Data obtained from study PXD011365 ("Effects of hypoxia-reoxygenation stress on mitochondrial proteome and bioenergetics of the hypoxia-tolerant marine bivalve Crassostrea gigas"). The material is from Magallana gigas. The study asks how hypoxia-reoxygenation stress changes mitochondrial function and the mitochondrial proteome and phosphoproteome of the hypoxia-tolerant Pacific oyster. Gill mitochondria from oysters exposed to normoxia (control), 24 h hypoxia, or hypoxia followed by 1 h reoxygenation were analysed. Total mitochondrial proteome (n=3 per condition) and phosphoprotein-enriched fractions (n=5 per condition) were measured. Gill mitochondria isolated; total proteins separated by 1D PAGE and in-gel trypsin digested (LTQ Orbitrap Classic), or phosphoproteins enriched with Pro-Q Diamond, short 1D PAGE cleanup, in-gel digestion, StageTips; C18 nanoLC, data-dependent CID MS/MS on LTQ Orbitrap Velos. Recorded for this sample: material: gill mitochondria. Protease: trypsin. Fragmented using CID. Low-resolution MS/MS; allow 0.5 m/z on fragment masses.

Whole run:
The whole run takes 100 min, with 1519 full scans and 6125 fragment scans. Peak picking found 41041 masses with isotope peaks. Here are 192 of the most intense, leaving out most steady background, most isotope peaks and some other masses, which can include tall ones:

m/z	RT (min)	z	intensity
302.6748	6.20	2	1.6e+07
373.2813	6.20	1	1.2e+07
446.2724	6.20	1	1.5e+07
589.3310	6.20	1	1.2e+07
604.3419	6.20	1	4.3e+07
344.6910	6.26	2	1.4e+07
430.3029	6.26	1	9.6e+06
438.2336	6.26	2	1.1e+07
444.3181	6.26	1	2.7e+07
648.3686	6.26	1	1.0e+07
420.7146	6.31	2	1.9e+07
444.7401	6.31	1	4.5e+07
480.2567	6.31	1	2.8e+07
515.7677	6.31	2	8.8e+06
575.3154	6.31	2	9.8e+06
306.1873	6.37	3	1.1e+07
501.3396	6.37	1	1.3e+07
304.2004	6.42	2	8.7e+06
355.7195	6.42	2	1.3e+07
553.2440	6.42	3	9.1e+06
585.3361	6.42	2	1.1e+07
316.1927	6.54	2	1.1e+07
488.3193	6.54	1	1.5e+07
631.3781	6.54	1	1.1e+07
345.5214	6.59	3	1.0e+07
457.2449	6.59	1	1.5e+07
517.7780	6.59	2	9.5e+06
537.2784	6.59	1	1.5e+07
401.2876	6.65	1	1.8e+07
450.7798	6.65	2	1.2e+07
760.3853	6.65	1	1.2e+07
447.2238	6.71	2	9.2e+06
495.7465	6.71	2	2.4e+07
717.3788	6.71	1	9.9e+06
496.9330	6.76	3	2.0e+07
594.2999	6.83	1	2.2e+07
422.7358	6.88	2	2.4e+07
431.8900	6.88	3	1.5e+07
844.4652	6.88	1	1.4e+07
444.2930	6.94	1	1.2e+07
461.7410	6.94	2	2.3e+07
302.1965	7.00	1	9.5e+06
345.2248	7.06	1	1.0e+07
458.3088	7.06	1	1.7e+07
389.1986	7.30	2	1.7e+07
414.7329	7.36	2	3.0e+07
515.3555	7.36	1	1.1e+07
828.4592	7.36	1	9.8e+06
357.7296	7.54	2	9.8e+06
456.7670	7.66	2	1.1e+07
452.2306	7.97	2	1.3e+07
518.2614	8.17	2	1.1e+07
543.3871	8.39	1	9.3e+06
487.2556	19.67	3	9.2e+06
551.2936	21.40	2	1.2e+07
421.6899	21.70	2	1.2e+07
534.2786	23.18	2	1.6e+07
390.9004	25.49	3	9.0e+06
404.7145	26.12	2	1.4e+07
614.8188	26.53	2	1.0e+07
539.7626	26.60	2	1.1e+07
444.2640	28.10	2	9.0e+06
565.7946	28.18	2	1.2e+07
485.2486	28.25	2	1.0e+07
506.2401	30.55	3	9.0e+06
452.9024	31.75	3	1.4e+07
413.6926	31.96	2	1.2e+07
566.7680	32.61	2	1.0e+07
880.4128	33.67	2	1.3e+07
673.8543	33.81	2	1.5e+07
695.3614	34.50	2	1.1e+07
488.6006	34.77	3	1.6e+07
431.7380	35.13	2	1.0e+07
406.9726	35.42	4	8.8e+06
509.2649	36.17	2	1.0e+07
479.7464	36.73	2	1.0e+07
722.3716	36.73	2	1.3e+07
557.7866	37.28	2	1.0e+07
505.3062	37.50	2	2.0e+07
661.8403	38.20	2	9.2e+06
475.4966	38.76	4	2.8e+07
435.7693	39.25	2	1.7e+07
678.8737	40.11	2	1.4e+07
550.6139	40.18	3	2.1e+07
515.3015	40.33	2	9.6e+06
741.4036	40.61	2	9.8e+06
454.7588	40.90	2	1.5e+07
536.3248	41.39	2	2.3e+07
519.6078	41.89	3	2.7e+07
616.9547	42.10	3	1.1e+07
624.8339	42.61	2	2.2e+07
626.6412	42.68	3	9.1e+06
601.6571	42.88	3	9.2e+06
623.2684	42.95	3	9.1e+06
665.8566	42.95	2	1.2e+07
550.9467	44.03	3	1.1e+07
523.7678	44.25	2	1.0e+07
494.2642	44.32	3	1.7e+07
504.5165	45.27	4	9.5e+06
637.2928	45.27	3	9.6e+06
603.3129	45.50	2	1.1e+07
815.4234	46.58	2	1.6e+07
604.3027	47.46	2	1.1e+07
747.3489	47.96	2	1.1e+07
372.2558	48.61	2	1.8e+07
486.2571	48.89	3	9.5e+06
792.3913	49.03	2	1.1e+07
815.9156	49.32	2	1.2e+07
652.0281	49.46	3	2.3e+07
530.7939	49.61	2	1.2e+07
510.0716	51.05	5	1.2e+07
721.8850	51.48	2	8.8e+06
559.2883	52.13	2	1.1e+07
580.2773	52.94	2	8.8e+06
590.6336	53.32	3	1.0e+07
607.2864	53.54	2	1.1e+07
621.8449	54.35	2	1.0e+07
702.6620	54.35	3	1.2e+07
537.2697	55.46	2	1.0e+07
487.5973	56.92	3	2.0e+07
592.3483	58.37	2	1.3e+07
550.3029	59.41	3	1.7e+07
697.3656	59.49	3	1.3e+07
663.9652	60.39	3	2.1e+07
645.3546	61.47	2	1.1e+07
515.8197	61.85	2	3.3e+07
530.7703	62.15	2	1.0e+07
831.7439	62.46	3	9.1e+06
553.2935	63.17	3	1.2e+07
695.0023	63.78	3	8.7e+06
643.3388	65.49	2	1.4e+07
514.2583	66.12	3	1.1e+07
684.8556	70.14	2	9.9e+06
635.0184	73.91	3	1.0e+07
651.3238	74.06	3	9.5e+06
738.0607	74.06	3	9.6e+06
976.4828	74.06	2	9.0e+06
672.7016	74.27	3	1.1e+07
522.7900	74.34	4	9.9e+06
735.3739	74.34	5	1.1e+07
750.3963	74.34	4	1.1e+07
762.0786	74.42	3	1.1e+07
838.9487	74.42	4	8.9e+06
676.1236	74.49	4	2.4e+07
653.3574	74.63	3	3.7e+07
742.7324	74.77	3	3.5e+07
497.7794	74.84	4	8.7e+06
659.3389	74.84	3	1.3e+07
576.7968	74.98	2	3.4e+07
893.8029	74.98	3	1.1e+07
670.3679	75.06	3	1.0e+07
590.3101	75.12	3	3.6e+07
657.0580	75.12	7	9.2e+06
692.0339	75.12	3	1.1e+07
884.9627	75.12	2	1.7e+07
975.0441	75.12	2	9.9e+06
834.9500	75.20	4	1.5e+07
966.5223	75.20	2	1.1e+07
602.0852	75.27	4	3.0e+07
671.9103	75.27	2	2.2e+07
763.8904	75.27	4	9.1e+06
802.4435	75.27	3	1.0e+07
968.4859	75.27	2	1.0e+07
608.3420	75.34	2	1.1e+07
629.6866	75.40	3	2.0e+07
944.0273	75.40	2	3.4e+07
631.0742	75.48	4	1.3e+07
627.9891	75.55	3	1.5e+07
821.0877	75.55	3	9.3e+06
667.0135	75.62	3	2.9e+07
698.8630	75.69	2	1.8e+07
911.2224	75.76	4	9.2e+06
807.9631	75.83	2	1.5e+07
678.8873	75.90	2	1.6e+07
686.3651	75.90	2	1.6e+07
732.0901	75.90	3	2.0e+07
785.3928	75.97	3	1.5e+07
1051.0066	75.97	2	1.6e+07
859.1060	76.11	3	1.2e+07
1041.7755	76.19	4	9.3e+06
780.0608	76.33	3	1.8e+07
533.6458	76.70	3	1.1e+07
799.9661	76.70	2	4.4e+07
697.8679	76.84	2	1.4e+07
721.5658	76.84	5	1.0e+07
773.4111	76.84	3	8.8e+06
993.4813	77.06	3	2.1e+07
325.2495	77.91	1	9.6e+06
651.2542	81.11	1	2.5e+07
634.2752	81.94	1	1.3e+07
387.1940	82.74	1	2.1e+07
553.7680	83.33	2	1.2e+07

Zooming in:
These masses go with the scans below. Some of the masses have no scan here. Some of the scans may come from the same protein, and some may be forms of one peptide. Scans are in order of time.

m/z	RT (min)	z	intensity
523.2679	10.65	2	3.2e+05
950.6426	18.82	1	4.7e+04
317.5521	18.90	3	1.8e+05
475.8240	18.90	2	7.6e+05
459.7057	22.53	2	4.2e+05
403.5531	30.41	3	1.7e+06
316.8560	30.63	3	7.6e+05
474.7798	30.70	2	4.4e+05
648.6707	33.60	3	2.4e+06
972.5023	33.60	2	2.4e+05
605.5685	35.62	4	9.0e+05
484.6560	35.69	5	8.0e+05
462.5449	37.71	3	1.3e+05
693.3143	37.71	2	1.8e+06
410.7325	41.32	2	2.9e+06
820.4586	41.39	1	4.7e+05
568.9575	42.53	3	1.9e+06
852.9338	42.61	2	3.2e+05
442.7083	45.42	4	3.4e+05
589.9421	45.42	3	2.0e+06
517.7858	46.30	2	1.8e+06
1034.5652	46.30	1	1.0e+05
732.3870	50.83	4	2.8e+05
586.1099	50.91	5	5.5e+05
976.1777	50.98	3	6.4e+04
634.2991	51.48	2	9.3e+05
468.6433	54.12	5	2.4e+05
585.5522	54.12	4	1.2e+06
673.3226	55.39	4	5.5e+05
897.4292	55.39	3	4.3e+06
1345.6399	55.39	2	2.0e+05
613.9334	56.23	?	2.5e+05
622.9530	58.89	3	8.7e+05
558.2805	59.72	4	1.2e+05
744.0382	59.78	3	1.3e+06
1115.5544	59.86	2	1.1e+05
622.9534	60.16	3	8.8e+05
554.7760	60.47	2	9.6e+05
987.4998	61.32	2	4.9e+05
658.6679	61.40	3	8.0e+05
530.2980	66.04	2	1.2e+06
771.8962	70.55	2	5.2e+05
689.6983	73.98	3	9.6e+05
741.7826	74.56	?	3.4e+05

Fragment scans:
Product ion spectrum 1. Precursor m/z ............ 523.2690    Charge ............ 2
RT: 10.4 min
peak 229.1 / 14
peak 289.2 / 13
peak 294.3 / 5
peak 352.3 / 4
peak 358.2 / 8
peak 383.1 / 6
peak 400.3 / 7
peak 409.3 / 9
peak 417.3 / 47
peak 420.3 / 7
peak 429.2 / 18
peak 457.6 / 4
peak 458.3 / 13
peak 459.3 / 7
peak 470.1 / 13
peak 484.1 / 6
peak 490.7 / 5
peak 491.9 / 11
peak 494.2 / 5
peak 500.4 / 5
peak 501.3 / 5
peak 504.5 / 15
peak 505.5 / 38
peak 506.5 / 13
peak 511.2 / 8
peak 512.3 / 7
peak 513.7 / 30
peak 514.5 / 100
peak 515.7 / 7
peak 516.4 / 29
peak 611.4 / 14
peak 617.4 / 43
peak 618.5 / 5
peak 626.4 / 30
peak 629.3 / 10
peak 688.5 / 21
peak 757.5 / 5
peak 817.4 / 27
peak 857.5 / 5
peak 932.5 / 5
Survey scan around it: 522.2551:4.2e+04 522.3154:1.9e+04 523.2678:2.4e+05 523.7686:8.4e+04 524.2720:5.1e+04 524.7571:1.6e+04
ID: IDEATVQNR (0.99)
Fragment annotation: 289.2 y2 | 417.3 y3 | 516.4 y4 | 617.4 y5 | 688.5 y6 | 817.4 y7 | 409.3 y7 2+ | 932.5 y8 | 229.1 b2 | 358.2 b3 | 429.2 b4 | 629.3 b6 | 757.5 b7 | 611.4 b6-H2O | 514.5 p-H2O 2+ | 618.5 y5 13C

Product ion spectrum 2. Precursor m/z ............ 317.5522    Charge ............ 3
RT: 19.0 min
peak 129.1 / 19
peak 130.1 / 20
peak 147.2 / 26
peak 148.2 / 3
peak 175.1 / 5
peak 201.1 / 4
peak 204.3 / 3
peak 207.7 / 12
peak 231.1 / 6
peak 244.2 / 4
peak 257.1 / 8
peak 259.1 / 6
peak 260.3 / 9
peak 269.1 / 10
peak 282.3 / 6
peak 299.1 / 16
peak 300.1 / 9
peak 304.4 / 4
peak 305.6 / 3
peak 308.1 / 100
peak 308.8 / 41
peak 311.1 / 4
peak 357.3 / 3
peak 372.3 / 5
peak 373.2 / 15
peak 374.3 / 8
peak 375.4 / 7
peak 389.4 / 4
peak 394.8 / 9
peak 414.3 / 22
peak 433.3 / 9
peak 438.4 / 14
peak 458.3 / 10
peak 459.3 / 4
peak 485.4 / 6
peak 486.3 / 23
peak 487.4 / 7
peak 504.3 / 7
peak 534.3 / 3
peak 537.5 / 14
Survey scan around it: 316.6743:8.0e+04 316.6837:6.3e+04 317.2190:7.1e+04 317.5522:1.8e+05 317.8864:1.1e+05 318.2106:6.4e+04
ID: KPLVVVAPK (0.85)
Fragment annotation: 147.2 y1 | 244.2 y2 | 414.3 y4 | 207.7 y4 2+ | 257.1 y5 2+ | 438.4 b4 | 537.5 b5 | 269.1 b5 2+ | 129.1 y1-H2O | 130.1 y1-NH3 | 260.3 b5-H2O 2+

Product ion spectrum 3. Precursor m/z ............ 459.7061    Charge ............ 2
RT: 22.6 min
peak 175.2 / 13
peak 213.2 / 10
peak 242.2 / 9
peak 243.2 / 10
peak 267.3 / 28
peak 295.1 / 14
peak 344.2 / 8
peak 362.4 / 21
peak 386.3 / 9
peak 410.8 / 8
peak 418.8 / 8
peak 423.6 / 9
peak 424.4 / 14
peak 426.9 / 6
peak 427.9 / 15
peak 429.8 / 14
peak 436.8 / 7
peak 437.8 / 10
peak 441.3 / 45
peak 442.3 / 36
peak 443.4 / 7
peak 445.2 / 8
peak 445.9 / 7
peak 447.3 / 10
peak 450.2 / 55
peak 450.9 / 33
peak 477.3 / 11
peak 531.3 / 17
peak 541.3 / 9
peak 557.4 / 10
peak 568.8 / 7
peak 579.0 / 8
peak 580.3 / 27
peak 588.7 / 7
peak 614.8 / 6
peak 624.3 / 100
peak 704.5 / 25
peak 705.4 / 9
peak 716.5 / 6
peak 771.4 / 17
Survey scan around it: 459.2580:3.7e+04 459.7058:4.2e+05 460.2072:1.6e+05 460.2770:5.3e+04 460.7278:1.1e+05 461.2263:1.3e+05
ID: FFM(ox)DQSK (0.95)
Fragment annotation: 362.4 y3 | 477.3 y4 | 624.3 y5 | 771.4 y6 | 386.3 y6 2+ | 295.1 b2 | 267.3 a2 | 450.9 p-H2O 2+

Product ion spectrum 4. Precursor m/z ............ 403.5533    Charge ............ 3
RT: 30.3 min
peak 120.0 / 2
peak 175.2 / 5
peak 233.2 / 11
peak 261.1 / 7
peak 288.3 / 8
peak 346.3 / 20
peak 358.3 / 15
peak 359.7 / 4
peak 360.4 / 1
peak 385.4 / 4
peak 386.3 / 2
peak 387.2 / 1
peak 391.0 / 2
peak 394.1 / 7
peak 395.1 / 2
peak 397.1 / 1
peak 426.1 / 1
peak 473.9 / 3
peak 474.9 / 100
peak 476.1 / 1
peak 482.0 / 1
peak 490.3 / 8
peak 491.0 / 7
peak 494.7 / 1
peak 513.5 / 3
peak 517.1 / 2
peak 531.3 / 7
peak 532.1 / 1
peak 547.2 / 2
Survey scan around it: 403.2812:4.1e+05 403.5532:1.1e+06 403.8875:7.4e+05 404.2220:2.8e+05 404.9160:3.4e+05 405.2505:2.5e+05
ID: FIGNVYDKPR (0.75)
Fragment annotation: 175.2 y1 | 474.9 y8 2+ | 261.1 b2 | 233.2 a2

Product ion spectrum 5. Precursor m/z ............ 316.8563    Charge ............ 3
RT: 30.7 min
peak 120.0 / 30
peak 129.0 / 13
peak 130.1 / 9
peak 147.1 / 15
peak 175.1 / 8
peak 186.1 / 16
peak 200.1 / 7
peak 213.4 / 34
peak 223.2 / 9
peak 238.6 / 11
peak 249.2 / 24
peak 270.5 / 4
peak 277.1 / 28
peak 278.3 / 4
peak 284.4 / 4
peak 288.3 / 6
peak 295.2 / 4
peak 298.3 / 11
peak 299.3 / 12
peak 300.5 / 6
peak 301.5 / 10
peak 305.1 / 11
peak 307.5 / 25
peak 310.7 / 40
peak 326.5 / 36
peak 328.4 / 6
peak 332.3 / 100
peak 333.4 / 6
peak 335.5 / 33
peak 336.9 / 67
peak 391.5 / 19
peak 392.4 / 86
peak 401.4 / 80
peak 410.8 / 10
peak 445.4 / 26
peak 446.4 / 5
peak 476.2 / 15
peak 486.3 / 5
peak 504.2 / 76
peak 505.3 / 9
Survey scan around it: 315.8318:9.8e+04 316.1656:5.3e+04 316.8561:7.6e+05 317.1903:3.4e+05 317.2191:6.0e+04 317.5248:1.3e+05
ID: FENILGKK (0.85)
Fragment annotation: 147.1 y1 | 332.3 y3 | 445.4 y4 | 223.2 y4 2+ | 336.9 y6 2+ | 401.4 y7 2+ | 277.1 b2 | 504.2 b4 | 486.3 b4-H2O | 249.2 a2 | 120.0 immonium F | 446.4 y4 13C | 505.3 b4 13C

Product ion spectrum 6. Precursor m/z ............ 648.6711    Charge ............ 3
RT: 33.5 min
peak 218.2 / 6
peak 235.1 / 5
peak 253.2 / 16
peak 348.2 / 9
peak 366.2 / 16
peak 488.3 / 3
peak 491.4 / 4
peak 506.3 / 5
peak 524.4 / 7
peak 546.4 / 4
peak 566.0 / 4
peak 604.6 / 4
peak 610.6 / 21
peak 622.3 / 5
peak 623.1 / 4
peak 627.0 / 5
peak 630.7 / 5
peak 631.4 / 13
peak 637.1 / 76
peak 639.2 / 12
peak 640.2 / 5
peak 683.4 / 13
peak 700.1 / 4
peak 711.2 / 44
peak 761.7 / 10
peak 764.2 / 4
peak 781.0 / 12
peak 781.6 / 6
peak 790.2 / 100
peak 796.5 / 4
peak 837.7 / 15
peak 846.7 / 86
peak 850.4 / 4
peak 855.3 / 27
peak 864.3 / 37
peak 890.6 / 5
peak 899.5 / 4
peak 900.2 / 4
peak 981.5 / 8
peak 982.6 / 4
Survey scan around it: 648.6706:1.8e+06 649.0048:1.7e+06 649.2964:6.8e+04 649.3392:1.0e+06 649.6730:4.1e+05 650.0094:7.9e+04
ID: DHLGTPATGIGQIHQAEAK (0.99)
Fragment annotation: 218.2 y2 | 546.4 y5 | 683.4 y6 | 796.5 y7 | 981.5 y9 | 491.4 y9 2+ | 627.0 y12 2+ | 711.2 y14 2+ | 761.7 y15 2+ | 790.2 y16 2+ | 846.7 y17 2+ | 610.6 y18 3+ | 253.2 b2 | 366.2 b3 | 524.4 b5 | 850.4 b9 | 631.4 b13 2+ | 700.1 b14 2+ | 864.3 b17 2+ | 899.5 b18 2+ | 781.0 y16-H2O 2+ | 837.7 y17-H2O 2+ | 235.1 b2-H2O | 348.2 b3-H2O | 506.3 b5-H2O | 566.0 b12-H2O 2+ | 622.3 b13-H2O 2+ | 855.3 b17-H2O 2+ | 890.6 b18-H2O 2+ | 982.6 y9 13C

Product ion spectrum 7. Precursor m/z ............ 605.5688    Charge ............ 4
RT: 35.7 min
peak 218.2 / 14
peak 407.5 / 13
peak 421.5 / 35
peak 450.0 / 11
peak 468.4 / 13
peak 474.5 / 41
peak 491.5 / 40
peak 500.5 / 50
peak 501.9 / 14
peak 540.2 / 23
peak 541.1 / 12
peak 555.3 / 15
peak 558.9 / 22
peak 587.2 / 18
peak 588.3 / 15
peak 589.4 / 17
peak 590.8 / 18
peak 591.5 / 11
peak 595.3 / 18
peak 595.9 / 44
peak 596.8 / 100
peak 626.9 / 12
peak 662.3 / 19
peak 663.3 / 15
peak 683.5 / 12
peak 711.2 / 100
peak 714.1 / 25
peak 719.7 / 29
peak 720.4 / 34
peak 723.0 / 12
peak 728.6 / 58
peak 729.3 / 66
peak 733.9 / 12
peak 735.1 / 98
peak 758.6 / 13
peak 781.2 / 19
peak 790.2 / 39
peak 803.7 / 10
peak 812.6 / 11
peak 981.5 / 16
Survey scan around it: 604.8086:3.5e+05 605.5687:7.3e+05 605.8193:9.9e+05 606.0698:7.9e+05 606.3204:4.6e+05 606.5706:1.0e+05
Relative to scan 6, this peptide measures about 475.25 Da heavier. Shared peaks include scan 6's y2, y6, y9, y12 2+, y14 2+ and y16 2+. Shifted by that mass: scan 6's b2 to 728.6 (b6 here).
ID: YVGRDHLGTPATGIGQIHQAEAK (0.99)
Fragment annotation: 218.2 y2 | 683.5 y6 | 981.5 y9 | 626.9 y12 2+ | 711.2 y14 2+ | 474.5 y14 3+ | 790.2 y16 2+ | 728.6 b6 | 421.5 b7 2+ | 450.0 b8 2+ | 500.5 b9 2+ | 720.4 b14 2+ | 812.6 b16 2+ | 735.1 b21 3+ | 758.6 b22 3+ | 662.3 y13 2+ or b19-H2O 3+

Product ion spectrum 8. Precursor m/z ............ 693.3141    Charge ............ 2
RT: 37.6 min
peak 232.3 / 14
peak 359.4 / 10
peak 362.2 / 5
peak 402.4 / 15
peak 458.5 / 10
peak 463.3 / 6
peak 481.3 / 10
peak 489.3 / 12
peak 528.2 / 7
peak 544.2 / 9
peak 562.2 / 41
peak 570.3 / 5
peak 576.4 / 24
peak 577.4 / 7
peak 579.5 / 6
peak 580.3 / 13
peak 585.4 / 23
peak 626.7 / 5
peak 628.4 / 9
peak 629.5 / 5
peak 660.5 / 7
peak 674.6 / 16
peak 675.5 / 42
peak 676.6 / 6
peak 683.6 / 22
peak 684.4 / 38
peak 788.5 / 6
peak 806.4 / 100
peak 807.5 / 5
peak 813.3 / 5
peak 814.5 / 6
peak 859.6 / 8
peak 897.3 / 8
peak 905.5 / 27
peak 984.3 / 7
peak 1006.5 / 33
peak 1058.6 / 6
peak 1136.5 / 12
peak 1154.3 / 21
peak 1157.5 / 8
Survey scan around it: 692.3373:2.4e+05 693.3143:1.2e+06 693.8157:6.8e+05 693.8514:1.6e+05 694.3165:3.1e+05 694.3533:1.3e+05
ID: DTYTVDDSSGLGR (0.99)
Fragment annotation: 232.3 y2 | 402.4 y4 | 489.3 y5 | 576.4 y6 | 806.4 y8 | 905.5 y9 | 1006.5 y10 | 585.4 y11 2+ | 481.3 b4 | 580.3 b5 | 897.3 b8 | 984.3 b9 | 788.5 y8-H2O | 362.2 b3-H2O | 463.3 b4-H2O | 562.2 b5-H2O | 1136.5 b11-H2O | 684.4 p-H2O 2+ | 577.4 y6 13C | 807.5 y8 13C

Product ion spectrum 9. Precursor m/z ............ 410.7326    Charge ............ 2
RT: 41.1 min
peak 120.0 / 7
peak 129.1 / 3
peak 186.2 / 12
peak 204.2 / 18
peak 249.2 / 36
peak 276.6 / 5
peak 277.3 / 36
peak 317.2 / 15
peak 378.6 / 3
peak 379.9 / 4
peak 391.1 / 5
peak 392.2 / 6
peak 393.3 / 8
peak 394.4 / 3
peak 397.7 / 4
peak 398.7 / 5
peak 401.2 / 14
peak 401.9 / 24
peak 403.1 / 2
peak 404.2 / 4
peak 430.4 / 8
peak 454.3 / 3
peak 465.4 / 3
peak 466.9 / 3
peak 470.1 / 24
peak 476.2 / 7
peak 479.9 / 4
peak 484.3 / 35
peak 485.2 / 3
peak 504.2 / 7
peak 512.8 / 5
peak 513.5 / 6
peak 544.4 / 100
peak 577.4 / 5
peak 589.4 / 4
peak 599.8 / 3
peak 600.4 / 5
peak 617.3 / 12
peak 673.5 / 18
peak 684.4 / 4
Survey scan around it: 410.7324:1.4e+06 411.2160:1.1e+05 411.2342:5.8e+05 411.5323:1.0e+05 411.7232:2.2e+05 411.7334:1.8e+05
Against scan 5, the neutral mass is about 128.10 Da lighter. Recurring here: that scan's b2 and b4. Shifted by that mass: scan 5's y3 to 204.2 (y2 here), y4 to 317.2 (y3 here).
ID: FENILGK (0.99)
Fragment annotation: 204.2 y2 | 317.2 y3 | 430.4 y4 | 544.4 y5 | 673.5 y6 | 277.3 b2 | 391.1 b3 | 504.2 b4 | 617.3 b5 | 129.1 y1-H2O | 186.2 y2-H2O | 600.4 b5-NH3 | 249.2 a2 | 476.2 a4 | 589.4 a5 | 401.9 p-H2O 2+

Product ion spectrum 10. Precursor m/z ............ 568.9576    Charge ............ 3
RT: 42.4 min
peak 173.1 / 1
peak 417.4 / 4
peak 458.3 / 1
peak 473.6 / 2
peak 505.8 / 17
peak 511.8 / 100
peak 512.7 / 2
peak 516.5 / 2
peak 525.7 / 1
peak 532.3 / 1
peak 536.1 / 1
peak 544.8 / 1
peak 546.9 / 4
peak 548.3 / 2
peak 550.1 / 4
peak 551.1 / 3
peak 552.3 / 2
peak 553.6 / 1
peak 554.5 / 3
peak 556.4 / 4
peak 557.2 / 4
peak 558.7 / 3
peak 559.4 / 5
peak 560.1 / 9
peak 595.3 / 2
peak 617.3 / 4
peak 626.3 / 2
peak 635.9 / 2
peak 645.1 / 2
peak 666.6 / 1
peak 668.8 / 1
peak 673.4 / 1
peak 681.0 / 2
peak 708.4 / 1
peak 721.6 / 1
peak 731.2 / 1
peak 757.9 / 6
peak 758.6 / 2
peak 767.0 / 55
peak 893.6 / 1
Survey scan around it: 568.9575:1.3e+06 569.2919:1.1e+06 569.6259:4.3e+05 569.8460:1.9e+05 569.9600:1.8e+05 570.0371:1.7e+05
ID: TAPDFKIDEATVQNR (0.90)
Fragment annotation: 417.4 y3 | 767.0 y13 2+ | 511.8 y13 3+ | 645.1 b12 2+ | 505.8 y13-H2O 3+ | 635.9 b12-H2O 2+

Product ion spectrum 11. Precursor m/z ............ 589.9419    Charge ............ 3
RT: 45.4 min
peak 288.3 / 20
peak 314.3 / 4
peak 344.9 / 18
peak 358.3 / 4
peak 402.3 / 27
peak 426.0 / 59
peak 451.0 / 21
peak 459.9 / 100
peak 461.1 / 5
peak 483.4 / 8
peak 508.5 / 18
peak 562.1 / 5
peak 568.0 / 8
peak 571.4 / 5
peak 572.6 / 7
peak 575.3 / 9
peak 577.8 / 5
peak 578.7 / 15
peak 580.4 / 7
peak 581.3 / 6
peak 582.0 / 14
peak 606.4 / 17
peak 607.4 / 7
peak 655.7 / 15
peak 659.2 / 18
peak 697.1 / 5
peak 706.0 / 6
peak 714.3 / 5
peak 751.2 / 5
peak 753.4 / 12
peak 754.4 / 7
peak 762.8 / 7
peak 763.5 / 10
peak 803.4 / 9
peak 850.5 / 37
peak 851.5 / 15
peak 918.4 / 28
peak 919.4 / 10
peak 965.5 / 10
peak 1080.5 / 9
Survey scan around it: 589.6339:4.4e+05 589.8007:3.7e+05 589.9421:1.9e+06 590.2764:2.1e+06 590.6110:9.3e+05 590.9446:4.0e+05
ID: HGHNELDDPFFTNPK (0.99)
Fragment annotation: 358.3 y3 | 606.4 y5 | 753.4 y6 | 850.5 y7 | 426.0 y7 2+ | 965.5 y8 | 483.4 y8 2+ | 1080.5 y9 | 575.3 b5 | 288.3 b5 2+ | 344.9 b6 2+ | 803.4 b7 | 402.3 b7 2+ | 918.4 b8 | 459.9 b8 2+ | 508.5 b9 2+ | 582.0 b10 2+ | 655.7 b11 2+ | 706.0 b12 2+ | 762.8 b13 2+ | 314.3 b3-H2O | 451.0 b8-H2O 2+ | 607.4 y5 13C | 754.4 y6 13C | 851.5 y7 13C | 919.4 b8 13C

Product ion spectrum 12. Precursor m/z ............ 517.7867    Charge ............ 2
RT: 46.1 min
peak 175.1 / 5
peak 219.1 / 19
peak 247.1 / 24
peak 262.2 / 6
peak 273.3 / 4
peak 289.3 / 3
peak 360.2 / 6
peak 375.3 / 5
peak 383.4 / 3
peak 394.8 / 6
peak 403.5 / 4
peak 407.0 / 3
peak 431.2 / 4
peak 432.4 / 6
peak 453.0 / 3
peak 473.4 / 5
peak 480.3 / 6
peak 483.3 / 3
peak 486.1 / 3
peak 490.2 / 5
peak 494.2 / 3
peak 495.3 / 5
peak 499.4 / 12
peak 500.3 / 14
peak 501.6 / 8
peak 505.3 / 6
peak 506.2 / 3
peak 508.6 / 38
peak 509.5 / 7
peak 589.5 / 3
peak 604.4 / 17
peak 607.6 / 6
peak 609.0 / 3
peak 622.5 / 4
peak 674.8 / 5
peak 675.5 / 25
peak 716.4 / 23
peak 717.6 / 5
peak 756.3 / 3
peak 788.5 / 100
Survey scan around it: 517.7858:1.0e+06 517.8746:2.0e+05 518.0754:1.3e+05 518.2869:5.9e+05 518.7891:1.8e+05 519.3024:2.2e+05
ID: FVLANDLSR (0.99)
Fragment annotation: 175.1 y1 | 262.2 y2 | 375.3 y3 | 490.2 y4 | 604.4 y5 | 675.5 y6 | 788.5 y7 | 394.8 y7 2+ | 247.1 b2 | 360.2 b3 | 431.2 b4 | 219.1 a2 | 508.6 p-H2O 2+

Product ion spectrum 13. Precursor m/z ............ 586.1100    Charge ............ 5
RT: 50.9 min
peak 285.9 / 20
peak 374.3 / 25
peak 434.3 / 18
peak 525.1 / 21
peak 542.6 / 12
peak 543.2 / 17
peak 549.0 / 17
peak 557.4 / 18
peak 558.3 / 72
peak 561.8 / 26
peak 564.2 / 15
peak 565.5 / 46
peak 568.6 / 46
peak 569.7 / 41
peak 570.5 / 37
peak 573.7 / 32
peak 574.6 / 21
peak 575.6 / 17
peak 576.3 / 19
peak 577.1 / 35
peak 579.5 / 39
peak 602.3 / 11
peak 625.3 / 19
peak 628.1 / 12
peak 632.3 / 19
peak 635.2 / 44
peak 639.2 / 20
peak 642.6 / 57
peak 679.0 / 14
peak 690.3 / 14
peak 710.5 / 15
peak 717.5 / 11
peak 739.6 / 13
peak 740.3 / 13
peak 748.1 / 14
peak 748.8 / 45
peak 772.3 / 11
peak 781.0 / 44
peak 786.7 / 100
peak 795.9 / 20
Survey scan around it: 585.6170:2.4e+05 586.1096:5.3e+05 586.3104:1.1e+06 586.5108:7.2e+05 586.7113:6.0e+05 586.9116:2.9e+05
ID: YNNKDVHVSLIPNPSHLEANNPVAVGK (0.90)
Fragment annotation: 374.3 y4 | 285.9 y6 2+ | 635.2 b5 | 642.6 b11 2+ | 748.1 b13 2+ | 748.8 b20 3+ | 786.7 b21 3+

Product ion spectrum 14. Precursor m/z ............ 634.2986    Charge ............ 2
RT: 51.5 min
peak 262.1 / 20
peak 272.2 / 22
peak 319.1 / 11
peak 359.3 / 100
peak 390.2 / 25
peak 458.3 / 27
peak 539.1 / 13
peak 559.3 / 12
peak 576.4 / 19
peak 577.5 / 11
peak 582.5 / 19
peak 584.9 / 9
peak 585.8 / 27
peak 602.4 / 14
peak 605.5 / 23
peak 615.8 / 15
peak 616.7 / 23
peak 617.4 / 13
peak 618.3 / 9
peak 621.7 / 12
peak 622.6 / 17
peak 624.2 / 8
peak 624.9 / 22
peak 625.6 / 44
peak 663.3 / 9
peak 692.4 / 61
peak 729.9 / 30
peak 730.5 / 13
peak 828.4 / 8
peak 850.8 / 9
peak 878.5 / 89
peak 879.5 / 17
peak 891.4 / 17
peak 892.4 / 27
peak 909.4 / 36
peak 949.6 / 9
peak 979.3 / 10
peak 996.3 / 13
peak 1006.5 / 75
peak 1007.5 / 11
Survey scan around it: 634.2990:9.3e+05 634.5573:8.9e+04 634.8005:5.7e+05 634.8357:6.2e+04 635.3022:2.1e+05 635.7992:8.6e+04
ID: NM(ox)GAWSFVSPR (0.99)
Fragment annotation: 272.2 y2 | 359.3 y3 | 458.3 y4 | 605.5 y5 | 692.4 y6 | 878.5 y7 | 949.6 y8 | 1006.5 y9 | 262.1 b2 | 319.1 b3 | 390.2 b4 | 576.4 b5 | 663.3 b6 | 909.4 b8 | 559.3 b5-NH3 | 891.4 b8-H2O | 892.4 b8-NH3 | 625.6 p-H2O 2+ | 879.5 y7 13C | 1007.5 y9 13C

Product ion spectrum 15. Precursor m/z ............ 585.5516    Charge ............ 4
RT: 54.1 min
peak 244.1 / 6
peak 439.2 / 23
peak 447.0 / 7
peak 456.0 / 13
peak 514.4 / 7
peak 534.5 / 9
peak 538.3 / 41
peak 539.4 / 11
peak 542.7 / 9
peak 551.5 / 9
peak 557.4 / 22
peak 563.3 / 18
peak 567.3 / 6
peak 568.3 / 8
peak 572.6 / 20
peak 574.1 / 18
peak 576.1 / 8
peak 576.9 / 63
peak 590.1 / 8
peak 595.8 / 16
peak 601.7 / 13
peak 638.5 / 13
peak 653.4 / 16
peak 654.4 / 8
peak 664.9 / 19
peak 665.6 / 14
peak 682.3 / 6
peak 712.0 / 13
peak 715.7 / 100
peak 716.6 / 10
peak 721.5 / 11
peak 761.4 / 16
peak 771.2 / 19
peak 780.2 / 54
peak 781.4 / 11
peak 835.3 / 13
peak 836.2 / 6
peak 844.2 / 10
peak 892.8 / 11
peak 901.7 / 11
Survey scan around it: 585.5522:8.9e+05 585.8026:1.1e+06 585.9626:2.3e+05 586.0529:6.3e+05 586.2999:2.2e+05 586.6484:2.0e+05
ID: HGMLVDQETDEIHIPLNHIK (0.99)
Fragment annotation: 721.5 y6 | 664.9 y11 2+ | 715.7 y12 2+ | 780.2 y13 2+ | 844.2 y14 2+ | 901.7 y15 2+ | 439.2 b4 | 538.3 b5 | 653.4 b6 | 456.0 b8 2+ | 539.4 b5 13C | 654.4 b6 13C

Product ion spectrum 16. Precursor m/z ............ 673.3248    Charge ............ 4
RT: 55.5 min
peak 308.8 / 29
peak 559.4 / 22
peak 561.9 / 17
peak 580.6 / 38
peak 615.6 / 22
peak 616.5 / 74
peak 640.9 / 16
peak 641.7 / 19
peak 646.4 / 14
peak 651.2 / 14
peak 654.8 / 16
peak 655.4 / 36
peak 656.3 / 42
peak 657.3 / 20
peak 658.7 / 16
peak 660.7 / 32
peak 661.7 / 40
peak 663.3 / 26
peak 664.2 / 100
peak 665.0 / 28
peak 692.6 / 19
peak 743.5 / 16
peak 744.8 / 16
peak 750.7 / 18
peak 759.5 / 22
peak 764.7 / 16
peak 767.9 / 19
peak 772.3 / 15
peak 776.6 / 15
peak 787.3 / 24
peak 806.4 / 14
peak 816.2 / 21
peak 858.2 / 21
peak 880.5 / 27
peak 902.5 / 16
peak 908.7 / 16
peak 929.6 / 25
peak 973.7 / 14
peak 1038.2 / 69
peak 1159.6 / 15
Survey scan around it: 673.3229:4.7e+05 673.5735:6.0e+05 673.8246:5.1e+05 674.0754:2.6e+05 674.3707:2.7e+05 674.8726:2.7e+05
ID: SIENEITSVDKDGEIEEGEPGSLSR (0.90)
Fragment annotation: 616.5 y6 | 308.8 y6 2+ | 787.3 b7 | 759.5 b14 2+ | 816.2 b15 2+ | 880.5 b16 2+ | 1038.2 b19 2+ | 973.7 b18 2+ or b9

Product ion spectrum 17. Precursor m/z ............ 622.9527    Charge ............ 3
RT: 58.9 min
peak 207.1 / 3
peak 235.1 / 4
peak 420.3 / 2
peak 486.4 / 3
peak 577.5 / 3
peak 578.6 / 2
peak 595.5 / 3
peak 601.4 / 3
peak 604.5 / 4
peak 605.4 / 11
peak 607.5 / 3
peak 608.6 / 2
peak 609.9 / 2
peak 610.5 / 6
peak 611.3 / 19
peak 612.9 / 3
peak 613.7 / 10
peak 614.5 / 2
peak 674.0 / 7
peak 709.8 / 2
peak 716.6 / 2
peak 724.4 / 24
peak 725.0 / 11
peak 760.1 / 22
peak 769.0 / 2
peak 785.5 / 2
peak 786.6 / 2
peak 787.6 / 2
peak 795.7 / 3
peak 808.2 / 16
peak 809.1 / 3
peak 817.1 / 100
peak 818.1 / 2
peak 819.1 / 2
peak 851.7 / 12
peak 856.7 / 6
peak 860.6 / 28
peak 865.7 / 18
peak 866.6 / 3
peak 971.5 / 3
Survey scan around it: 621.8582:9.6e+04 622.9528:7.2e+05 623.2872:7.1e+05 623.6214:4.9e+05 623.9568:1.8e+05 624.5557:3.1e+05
ID: FSNATDFIWSQEEHR (0.99)
Fragment annotation: 785.5 y6 | 971.5 y7 | 486.4 y7 2+ | 674.0 y10 2+ | 724.4 y11 2+ | 760.1 y12 2+ | 817.1 y13 2+ | 860.6 y14 2+ | 235.1 b2 | 420.3 b4 | 207.1 a2 | 808.2 y13-H2O 2+ or y13-NH3 2+ | 851.7 y14-H2O 2+ or y14-NH3 2+

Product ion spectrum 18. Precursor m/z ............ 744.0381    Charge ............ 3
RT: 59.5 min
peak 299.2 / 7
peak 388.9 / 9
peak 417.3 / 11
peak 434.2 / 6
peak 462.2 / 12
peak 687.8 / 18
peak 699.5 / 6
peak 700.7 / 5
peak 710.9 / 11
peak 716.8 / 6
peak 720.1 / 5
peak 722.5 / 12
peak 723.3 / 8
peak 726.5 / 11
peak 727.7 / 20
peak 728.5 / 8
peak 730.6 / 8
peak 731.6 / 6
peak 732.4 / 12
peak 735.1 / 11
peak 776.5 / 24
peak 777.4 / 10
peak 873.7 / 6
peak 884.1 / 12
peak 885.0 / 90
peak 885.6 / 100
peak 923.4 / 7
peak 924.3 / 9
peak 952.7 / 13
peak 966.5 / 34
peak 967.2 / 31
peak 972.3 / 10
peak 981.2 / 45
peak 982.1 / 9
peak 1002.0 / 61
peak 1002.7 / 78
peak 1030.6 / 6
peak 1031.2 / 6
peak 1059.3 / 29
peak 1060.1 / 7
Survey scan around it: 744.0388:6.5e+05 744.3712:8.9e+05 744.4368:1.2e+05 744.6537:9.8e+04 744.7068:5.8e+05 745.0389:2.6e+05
ID: INAYPVIHVNADFPEEVM(ox)R (0.90)
Fragment annotation: 388.9 y6 2+ | 923.4 y7 | 730.6 y12 2+ | 885.0 y15 2+ | 966.5 y16 2+ | 1002.0 y17 2+ | 1059.3 y18 2+ | 299.2 b3 | 462.2 b4 | 727.7 b13 2+ | 434.2 a4 | 776.5 y6 or b14 2+

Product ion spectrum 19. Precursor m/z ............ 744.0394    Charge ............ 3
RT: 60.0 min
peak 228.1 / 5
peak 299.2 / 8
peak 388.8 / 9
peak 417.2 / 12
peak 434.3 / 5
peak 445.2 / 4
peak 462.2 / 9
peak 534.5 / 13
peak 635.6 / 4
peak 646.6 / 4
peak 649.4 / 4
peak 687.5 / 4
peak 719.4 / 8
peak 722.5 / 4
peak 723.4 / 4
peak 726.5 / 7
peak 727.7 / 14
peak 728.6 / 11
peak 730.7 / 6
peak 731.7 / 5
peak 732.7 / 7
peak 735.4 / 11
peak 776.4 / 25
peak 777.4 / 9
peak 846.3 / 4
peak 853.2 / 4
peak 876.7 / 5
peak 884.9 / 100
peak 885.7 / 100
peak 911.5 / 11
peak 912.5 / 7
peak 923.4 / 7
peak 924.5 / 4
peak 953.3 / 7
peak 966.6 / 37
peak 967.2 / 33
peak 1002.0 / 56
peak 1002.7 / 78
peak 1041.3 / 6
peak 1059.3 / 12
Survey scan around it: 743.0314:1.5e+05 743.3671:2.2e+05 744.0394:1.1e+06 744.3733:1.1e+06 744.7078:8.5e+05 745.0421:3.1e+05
The same precursor as scan 18. Recurring here: that scan's b13 2+, y6 2+, y7, y12 2+, y15 2+, y16 2+, y17 2+ and y18 2+.
ID: INAYPVIHVNADFPEEVM(ox)R (0.90)
Fragment annotation: 776.4 y6 | 388.8 y6 2+ | 923.4 y7 | 730.7 y12 2+ | 884.9 y15 2+ | 966.6 y16 2+ | 1002.0 y17 2+ | 1059.3 y18 2+ | 228.1 b2 | 299.2 b3 | 462.2 b4 | 727.7 b13 2+ | 445.2 b4-NH3 | 434.3 a4 | 777.4 y6 13C | 924.5 y7 13C

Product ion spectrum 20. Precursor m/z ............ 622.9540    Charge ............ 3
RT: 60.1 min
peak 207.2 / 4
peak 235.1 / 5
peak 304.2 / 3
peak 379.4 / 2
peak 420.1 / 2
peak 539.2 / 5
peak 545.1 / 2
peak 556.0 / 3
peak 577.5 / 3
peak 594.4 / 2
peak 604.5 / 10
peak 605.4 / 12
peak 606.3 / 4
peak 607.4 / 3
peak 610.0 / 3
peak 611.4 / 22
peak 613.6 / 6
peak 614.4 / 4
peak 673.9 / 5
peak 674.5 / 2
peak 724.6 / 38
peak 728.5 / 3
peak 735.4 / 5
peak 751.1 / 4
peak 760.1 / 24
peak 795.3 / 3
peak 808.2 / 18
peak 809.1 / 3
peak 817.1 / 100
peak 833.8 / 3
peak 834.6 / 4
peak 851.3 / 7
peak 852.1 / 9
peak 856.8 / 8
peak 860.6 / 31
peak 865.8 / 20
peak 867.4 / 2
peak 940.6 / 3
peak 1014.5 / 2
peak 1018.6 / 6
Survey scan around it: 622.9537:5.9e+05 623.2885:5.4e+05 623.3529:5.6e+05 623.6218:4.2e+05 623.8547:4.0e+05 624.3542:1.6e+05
Same precursor as scan 17. Recurring here: that scan's b2, b4, y10 2+, y11 2+, y12 2+, y13 2+ and y14 2+.
ID: FSNATDFIWSQEEHR (0.90)
Fragment annotation: 673.9 y10 2+ | 724.6 y11 2+ | 760.1 y12 2+ | 817.1 y13 2+ | 860.6 y14 2+ | 235.1 b2 | 420.1 b4 | 207.2 a2 | 808.2 y13-H2O 2+ or y13-NH3 2+

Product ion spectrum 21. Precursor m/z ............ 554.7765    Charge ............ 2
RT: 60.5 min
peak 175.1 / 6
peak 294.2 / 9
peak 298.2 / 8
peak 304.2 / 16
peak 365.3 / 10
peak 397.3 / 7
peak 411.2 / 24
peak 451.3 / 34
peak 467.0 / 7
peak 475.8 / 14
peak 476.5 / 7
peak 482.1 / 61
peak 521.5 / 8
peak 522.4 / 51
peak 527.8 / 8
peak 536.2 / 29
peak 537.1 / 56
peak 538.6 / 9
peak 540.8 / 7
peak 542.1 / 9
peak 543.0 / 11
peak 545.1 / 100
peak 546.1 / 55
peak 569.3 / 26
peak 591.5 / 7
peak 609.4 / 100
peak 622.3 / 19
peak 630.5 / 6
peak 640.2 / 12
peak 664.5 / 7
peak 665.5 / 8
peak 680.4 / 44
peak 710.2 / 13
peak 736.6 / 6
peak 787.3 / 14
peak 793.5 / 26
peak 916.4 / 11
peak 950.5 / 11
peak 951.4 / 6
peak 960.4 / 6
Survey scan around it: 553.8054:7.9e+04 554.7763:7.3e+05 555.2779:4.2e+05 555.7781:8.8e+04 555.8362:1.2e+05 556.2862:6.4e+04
ID: EWLASAFER (0.99)
Fragment annotation: 175.1 y1 | 304.2 y2 | 451.3 y3 | 522.4 y4 | 609.4 y5 | 680.4 y6 | 793.5 y7 | 397.3 y7 2+ | 591.5 y5-H2O | 298.2 b2-H2O | 411.2 b3-H2O | 569.3 b5-H2O

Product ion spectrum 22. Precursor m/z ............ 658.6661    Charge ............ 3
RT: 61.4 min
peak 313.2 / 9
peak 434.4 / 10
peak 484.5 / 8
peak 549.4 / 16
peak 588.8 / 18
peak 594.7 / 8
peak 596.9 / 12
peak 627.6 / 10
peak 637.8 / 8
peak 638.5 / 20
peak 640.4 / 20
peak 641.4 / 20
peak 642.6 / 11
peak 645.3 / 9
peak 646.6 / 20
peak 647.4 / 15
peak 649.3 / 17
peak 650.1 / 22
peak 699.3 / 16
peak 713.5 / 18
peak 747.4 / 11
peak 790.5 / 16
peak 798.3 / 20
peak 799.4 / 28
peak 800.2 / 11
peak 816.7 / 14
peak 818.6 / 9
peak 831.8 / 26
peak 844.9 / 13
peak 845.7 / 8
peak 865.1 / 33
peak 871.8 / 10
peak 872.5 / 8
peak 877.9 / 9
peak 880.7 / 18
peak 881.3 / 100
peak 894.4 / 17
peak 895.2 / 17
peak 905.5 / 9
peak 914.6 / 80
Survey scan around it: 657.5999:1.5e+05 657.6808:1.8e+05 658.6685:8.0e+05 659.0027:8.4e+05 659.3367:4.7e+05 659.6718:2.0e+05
ID: NVVSEGLVEQEQLDGMVK (0.90)
Fragment annotation: 434.4 y4 | 549.4 y5 | 790.5 y7 | 588.8 y10 2+ | 638.5 y11 2+ | 831.8 y15 2+ | 881.3 y16 2+ | 313.2 b3 | 699.3 b7 | 798.3 b8 | 713.5 b13 2+ | 799.4 b15 2+ | 865.1 b16 2+ | 914.6 b17 2+ | 645.3 y6-NH3

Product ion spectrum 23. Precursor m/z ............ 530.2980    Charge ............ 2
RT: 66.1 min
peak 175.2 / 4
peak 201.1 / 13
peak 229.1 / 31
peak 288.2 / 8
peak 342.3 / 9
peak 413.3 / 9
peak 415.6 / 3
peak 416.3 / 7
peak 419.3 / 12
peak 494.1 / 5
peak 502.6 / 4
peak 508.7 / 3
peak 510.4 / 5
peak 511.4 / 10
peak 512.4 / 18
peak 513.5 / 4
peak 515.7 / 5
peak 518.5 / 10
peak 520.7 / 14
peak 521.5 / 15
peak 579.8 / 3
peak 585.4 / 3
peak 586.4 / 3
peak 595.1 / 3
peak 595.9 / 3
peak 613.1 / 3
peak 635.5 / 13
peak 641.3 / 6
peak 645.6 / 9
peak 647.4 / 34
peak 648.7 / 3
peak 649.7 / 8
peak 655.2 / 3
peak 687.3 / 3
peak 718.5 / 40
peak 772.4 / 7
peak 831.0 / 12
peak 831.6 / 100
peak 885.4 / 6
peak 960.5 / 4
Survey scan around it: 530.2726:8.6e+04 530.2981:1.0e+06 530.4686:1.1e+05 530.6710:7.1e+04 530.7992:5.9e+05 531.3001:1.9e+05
ID: VELADIMLR (0.99)
Fragment annotation: 175.2 y1 | 288.2 y2 | 419.3 y3 | 647.4 y5 | 718.5 y6 | 831.6 y7 | 416.3 y7 2+ | 960.5 y8 | 229.1 b2 | 342.3 b3 | 413.3 b4 | 641.3 b6 | 772.4 b7 | 885.4 b8 | 510.4 b5-H2O | 201.1 a2 | 521.5 p-H2O 2+

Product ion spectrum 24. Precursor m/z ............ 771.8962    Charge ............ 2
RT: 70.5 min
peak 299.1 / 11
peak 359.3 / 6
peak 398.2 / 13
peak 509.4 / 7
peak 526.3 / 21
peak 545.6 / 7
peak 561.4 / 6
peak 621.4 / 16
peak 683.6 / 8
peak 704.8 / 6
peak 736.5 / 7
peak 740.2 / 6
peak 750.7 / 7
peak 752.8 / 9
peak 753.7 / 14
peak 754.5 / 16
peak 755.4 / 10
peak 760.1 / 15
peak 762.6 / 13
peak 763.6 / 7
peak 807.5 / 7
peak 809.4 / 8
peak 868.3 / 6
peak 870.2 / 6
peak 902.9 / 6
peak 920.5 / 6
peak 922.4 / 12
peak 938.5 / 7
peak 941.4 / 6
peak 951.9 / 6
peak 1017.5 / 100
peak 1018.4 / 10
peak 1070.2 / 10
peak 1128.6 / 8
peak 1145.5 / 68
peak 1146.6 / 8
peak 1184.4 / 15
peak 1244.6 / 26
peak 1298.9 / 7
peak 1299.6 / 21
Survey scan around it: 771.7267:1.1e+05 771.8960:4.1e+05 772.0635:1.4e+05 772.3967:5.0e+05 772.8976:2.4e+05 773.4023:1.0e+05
ID: ANIVQPLWMMDPK (0.99)
Fragment annotation: 359.3 y3 | 621.4 y5 | 920.5 y7 | 1017.5 y8 | 1145.5 y9 | 1244.6 y10 | 299.1 b3 | 398.2 b4 | 526.3 b5 | 922.4 b8 | 1184.4 b10 | 1299.6 b11 | 1128.6 y9-NH3 | 1018.4 y8 13C | 1146.6 y9 13C

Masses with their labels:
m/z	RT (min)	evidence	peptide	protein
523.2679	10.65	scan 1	IDEATVQNR	Transketolase-like pyrimidine-binding domain-containing protein (A0A8W8IA51)
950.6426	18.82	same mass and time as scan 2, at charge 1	KPLVVVAPK	Transketolase-like pyrimidine-binding domain-containing protein (A0A8W8IA51)
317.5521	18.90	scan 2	KPLVVVAPK	Transketolase-like pyrimidine-binding domain-containing protein (A0A8W8IA51)
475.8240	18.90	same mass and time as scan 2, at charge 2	KPLVVVAPK	Transketolase-like pyrimidine-binding domain-containing protein (A0A8W8IA51)
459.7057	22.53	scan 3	FFM(ox)DQSK	Heat shock protein 75 kDa, mitochondrial (A0A8W8L9I4)
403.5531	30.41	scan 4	FIGNVYDKPR (uncertain)	Heat shock protein 75 kDa, mitochondrial (A0A8W8L9I4), if the peptide is right
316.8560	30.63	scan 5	FENILGKK	Transketolase-like pyrimidine-binding domain-containing protein (A0A8W8IA51)
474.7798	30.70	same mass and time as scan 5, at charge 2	FENILGKK	Transketolase-like pyrimidine-binding domain-containing protein (A0A8W8IA51)
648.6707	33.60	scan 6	DHLGTPATGIGQIHQAEAK	Transketolase-like pyrimidine-binding domain-containing protein (A0A8W8IA51)
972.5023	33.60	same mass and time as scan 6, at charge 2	DHLGTPATGIGQIHQAEAK	Transketolase-like pyrimidine-binding domain-containing protein (A0A8W8IA51)
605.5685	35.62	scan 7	YVGRDHLGTPATGIGQIHQAEAK	Transketolase-like pyrimidine-binding domain-containing protein (A0A8W8IA51)
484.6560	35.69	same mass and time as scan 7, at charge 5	YVGRDHLGTPATGIGQIHQAEAK	Transketolase-like pyrimidine-binding domain-containing protein (A0A8W8IA51)
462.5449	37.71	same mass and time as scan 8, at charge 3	DTYTVDDSSGLGR	galactosylceramidase (A0A8W8IWF2)
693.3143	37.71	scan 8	DTYTVDDSSGLGR	galactosylceramidase (A0A8W8IWF2)
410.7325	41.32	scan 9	FENILGK	Transketolase-like pyrimidine-binding domain-containing protein (A0A8W8IA51)
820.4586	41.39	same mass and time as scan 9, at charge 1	FENILGK	Transketolase-like pyrimidine-binding domain-containing protein (A0A8W8IA51)
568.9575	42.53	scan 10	TAPDFKIDEATVQNR	Transketolase-like pyrimidine-binding domain-containing protein (A0A8W8IA51)
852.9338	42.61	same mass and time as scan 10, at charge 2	TAPDFKIDEATVQNR	Transketolase-like pyrimidine-binding domain-containing protein (A0A8W8IA51)
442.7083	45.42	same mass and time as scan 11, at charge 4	HGHNELDDPFFTNPK	Transketolase-like pyrimidine-binding domain-containing protein (A0A8W8IA51)
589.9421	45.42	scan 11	HGHNELDDPFFTNPK	Transketolase-like pyrimidine-binding domain-containing protein (A0A8W8IA51)
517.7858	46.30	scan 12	FVLANDLSR	galactosylceramidase (A0A8W8IWF2)
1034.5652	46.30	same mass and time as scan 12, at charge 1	FVLANDLSR	galactosylceramidase (A0A8W8IWF2)
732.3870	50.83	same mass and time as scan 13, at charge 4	YNNKDVHVSLIPNPSHLEANNPVAVGK	Transketolase-like pyrimidine-binding domain-containing protein (A0A8W8IA51)
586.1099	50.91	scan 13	YNNKDVHVSLIPNPSHLEANNPVAVGK	Transketolase-like pyrimidine-binding domain-containing protein (A0A8W8IA51)
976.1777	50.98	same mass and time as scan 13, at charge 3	YNNKDVHVSLIPNPSHLEANNPVAVGK	Transketolase-like pyrimidine-binding domain-containing protein (A0A8W8IA51)
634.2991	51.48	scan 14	NM(ox)GAWSFVSPR	Transketolase-like pyrimidine-binding domain-containing protein (A0A8W8IA51)
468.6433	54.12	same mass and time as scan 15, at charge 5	HGMLVDQETDEIHIPLNHIK	Transketolase-like pyrimidine-binding domain-containing protein (A0A8W8IA51)
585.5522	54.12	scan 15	HGMLVDQETDEIHIPLNHIK	Transketolase-like pyrimidine-binding domain-containing protein (A0A8W8IA51)
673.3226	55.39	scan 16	SIENEITSVDKDGEIEEGEPGSLSR	Heat shock protein 75 kDa, mitochondrial (A0A8W8L9I4)
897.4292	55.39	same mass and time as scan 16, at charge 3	SIENEITSVDKDGEIEEGEPGSLSR	Heat shock protein 75 kDa, mitochondrial (A0A8W8L9I4)
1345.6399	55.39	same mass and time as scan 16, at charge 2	SIENEITSVDKDGEIEEGEPGSLSR	Heat shock protein 75 kDa, mitochondrial (A0A8W8L9I4)
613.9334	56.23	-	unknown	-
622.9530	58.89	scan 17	FSNATDFIWSQEEHR	Transketolase-like pyrimidine-binding domain-containing protein (A0A8W8IA51)
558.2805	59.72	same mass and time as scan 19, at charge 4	INAYPVIHVNADFPEEVM(ox)R	Transketolase-like pyrimidine-binding domain-containing protein (A0A8W8IA51)
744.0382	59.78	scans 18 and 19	INAYPVIHVNADFPEEVM(ox)R	Transketolase-like pyrimidine-binding domain-containing protein (A0A8W8IA51)
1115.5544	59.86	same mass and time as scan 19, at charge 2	INAYPVIHVNADFPEEVM(ox)R	Transketolase-like pyrimidine-binding domain-containing protein (A0A8W8IA51)
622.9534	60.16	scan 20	FSNATDFIWSQEEHR	Transketolase-like pyrimidine-binding domain-containing protein (A0A8W8IA51)
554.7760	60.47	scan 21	EWLASAFER	Transketolase-like pyrimidine-binding domain-containing protein (A0A8W8IA51)
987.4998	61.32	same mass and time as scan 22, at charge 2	NVVSEGLVEQEQLDGMVK	Transketolase-like pyrimidine-binding domain-containing protein (A0A8W8IA51)
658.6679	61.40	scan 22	NVVSEGLVEQEQLDGMVK	Transketolase-like pyrimidine-binding domain-containing protein (A0A8W8IA51)
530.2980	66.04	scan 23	VELADIMLR	Transketolase-like pyrimidine-binding domain-containing protein (A0A8W8IA51)
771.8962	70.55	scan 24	ANIVQPLWMMDPK	Heat shock protein 75 kDa, mitochondrial (A0A8W8L9I4)
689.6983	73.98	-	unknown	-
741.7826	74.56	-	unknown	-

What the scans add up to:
- Scans 1, 2, 5, 6, 7, 9, 10, 11, 13, 14, 15, 17, 18, 19, 20, 21, 22 and 23: 16 peptides of Transketolase-like pyrimidine-binding domain-containing protein (A0A8W8IA51, Magallana gigas). These scans cover residues 39-53, 147-155, 167-175, 276-302, 388-406, 432-446, 464-481, 603-622, 757-765, 849-882 and 885-907 of its 915 residues.
- Scans 3, 16 and 24: 3 peptides of Heat shock protein 75 kDa, mitochondrial (A0A8W8L9I4, Magallana gigas). These scans cover residues 310-322, 443-449 and 567-591 of its 719 residues. Scan 4 may belong here too.
- Scans 8 and 12: 2 peptides of galactosylceramidase (A0A8W8IWF2, Magallana gigas). These scans cover residues 22-34 and 662-670 of its 772 residues.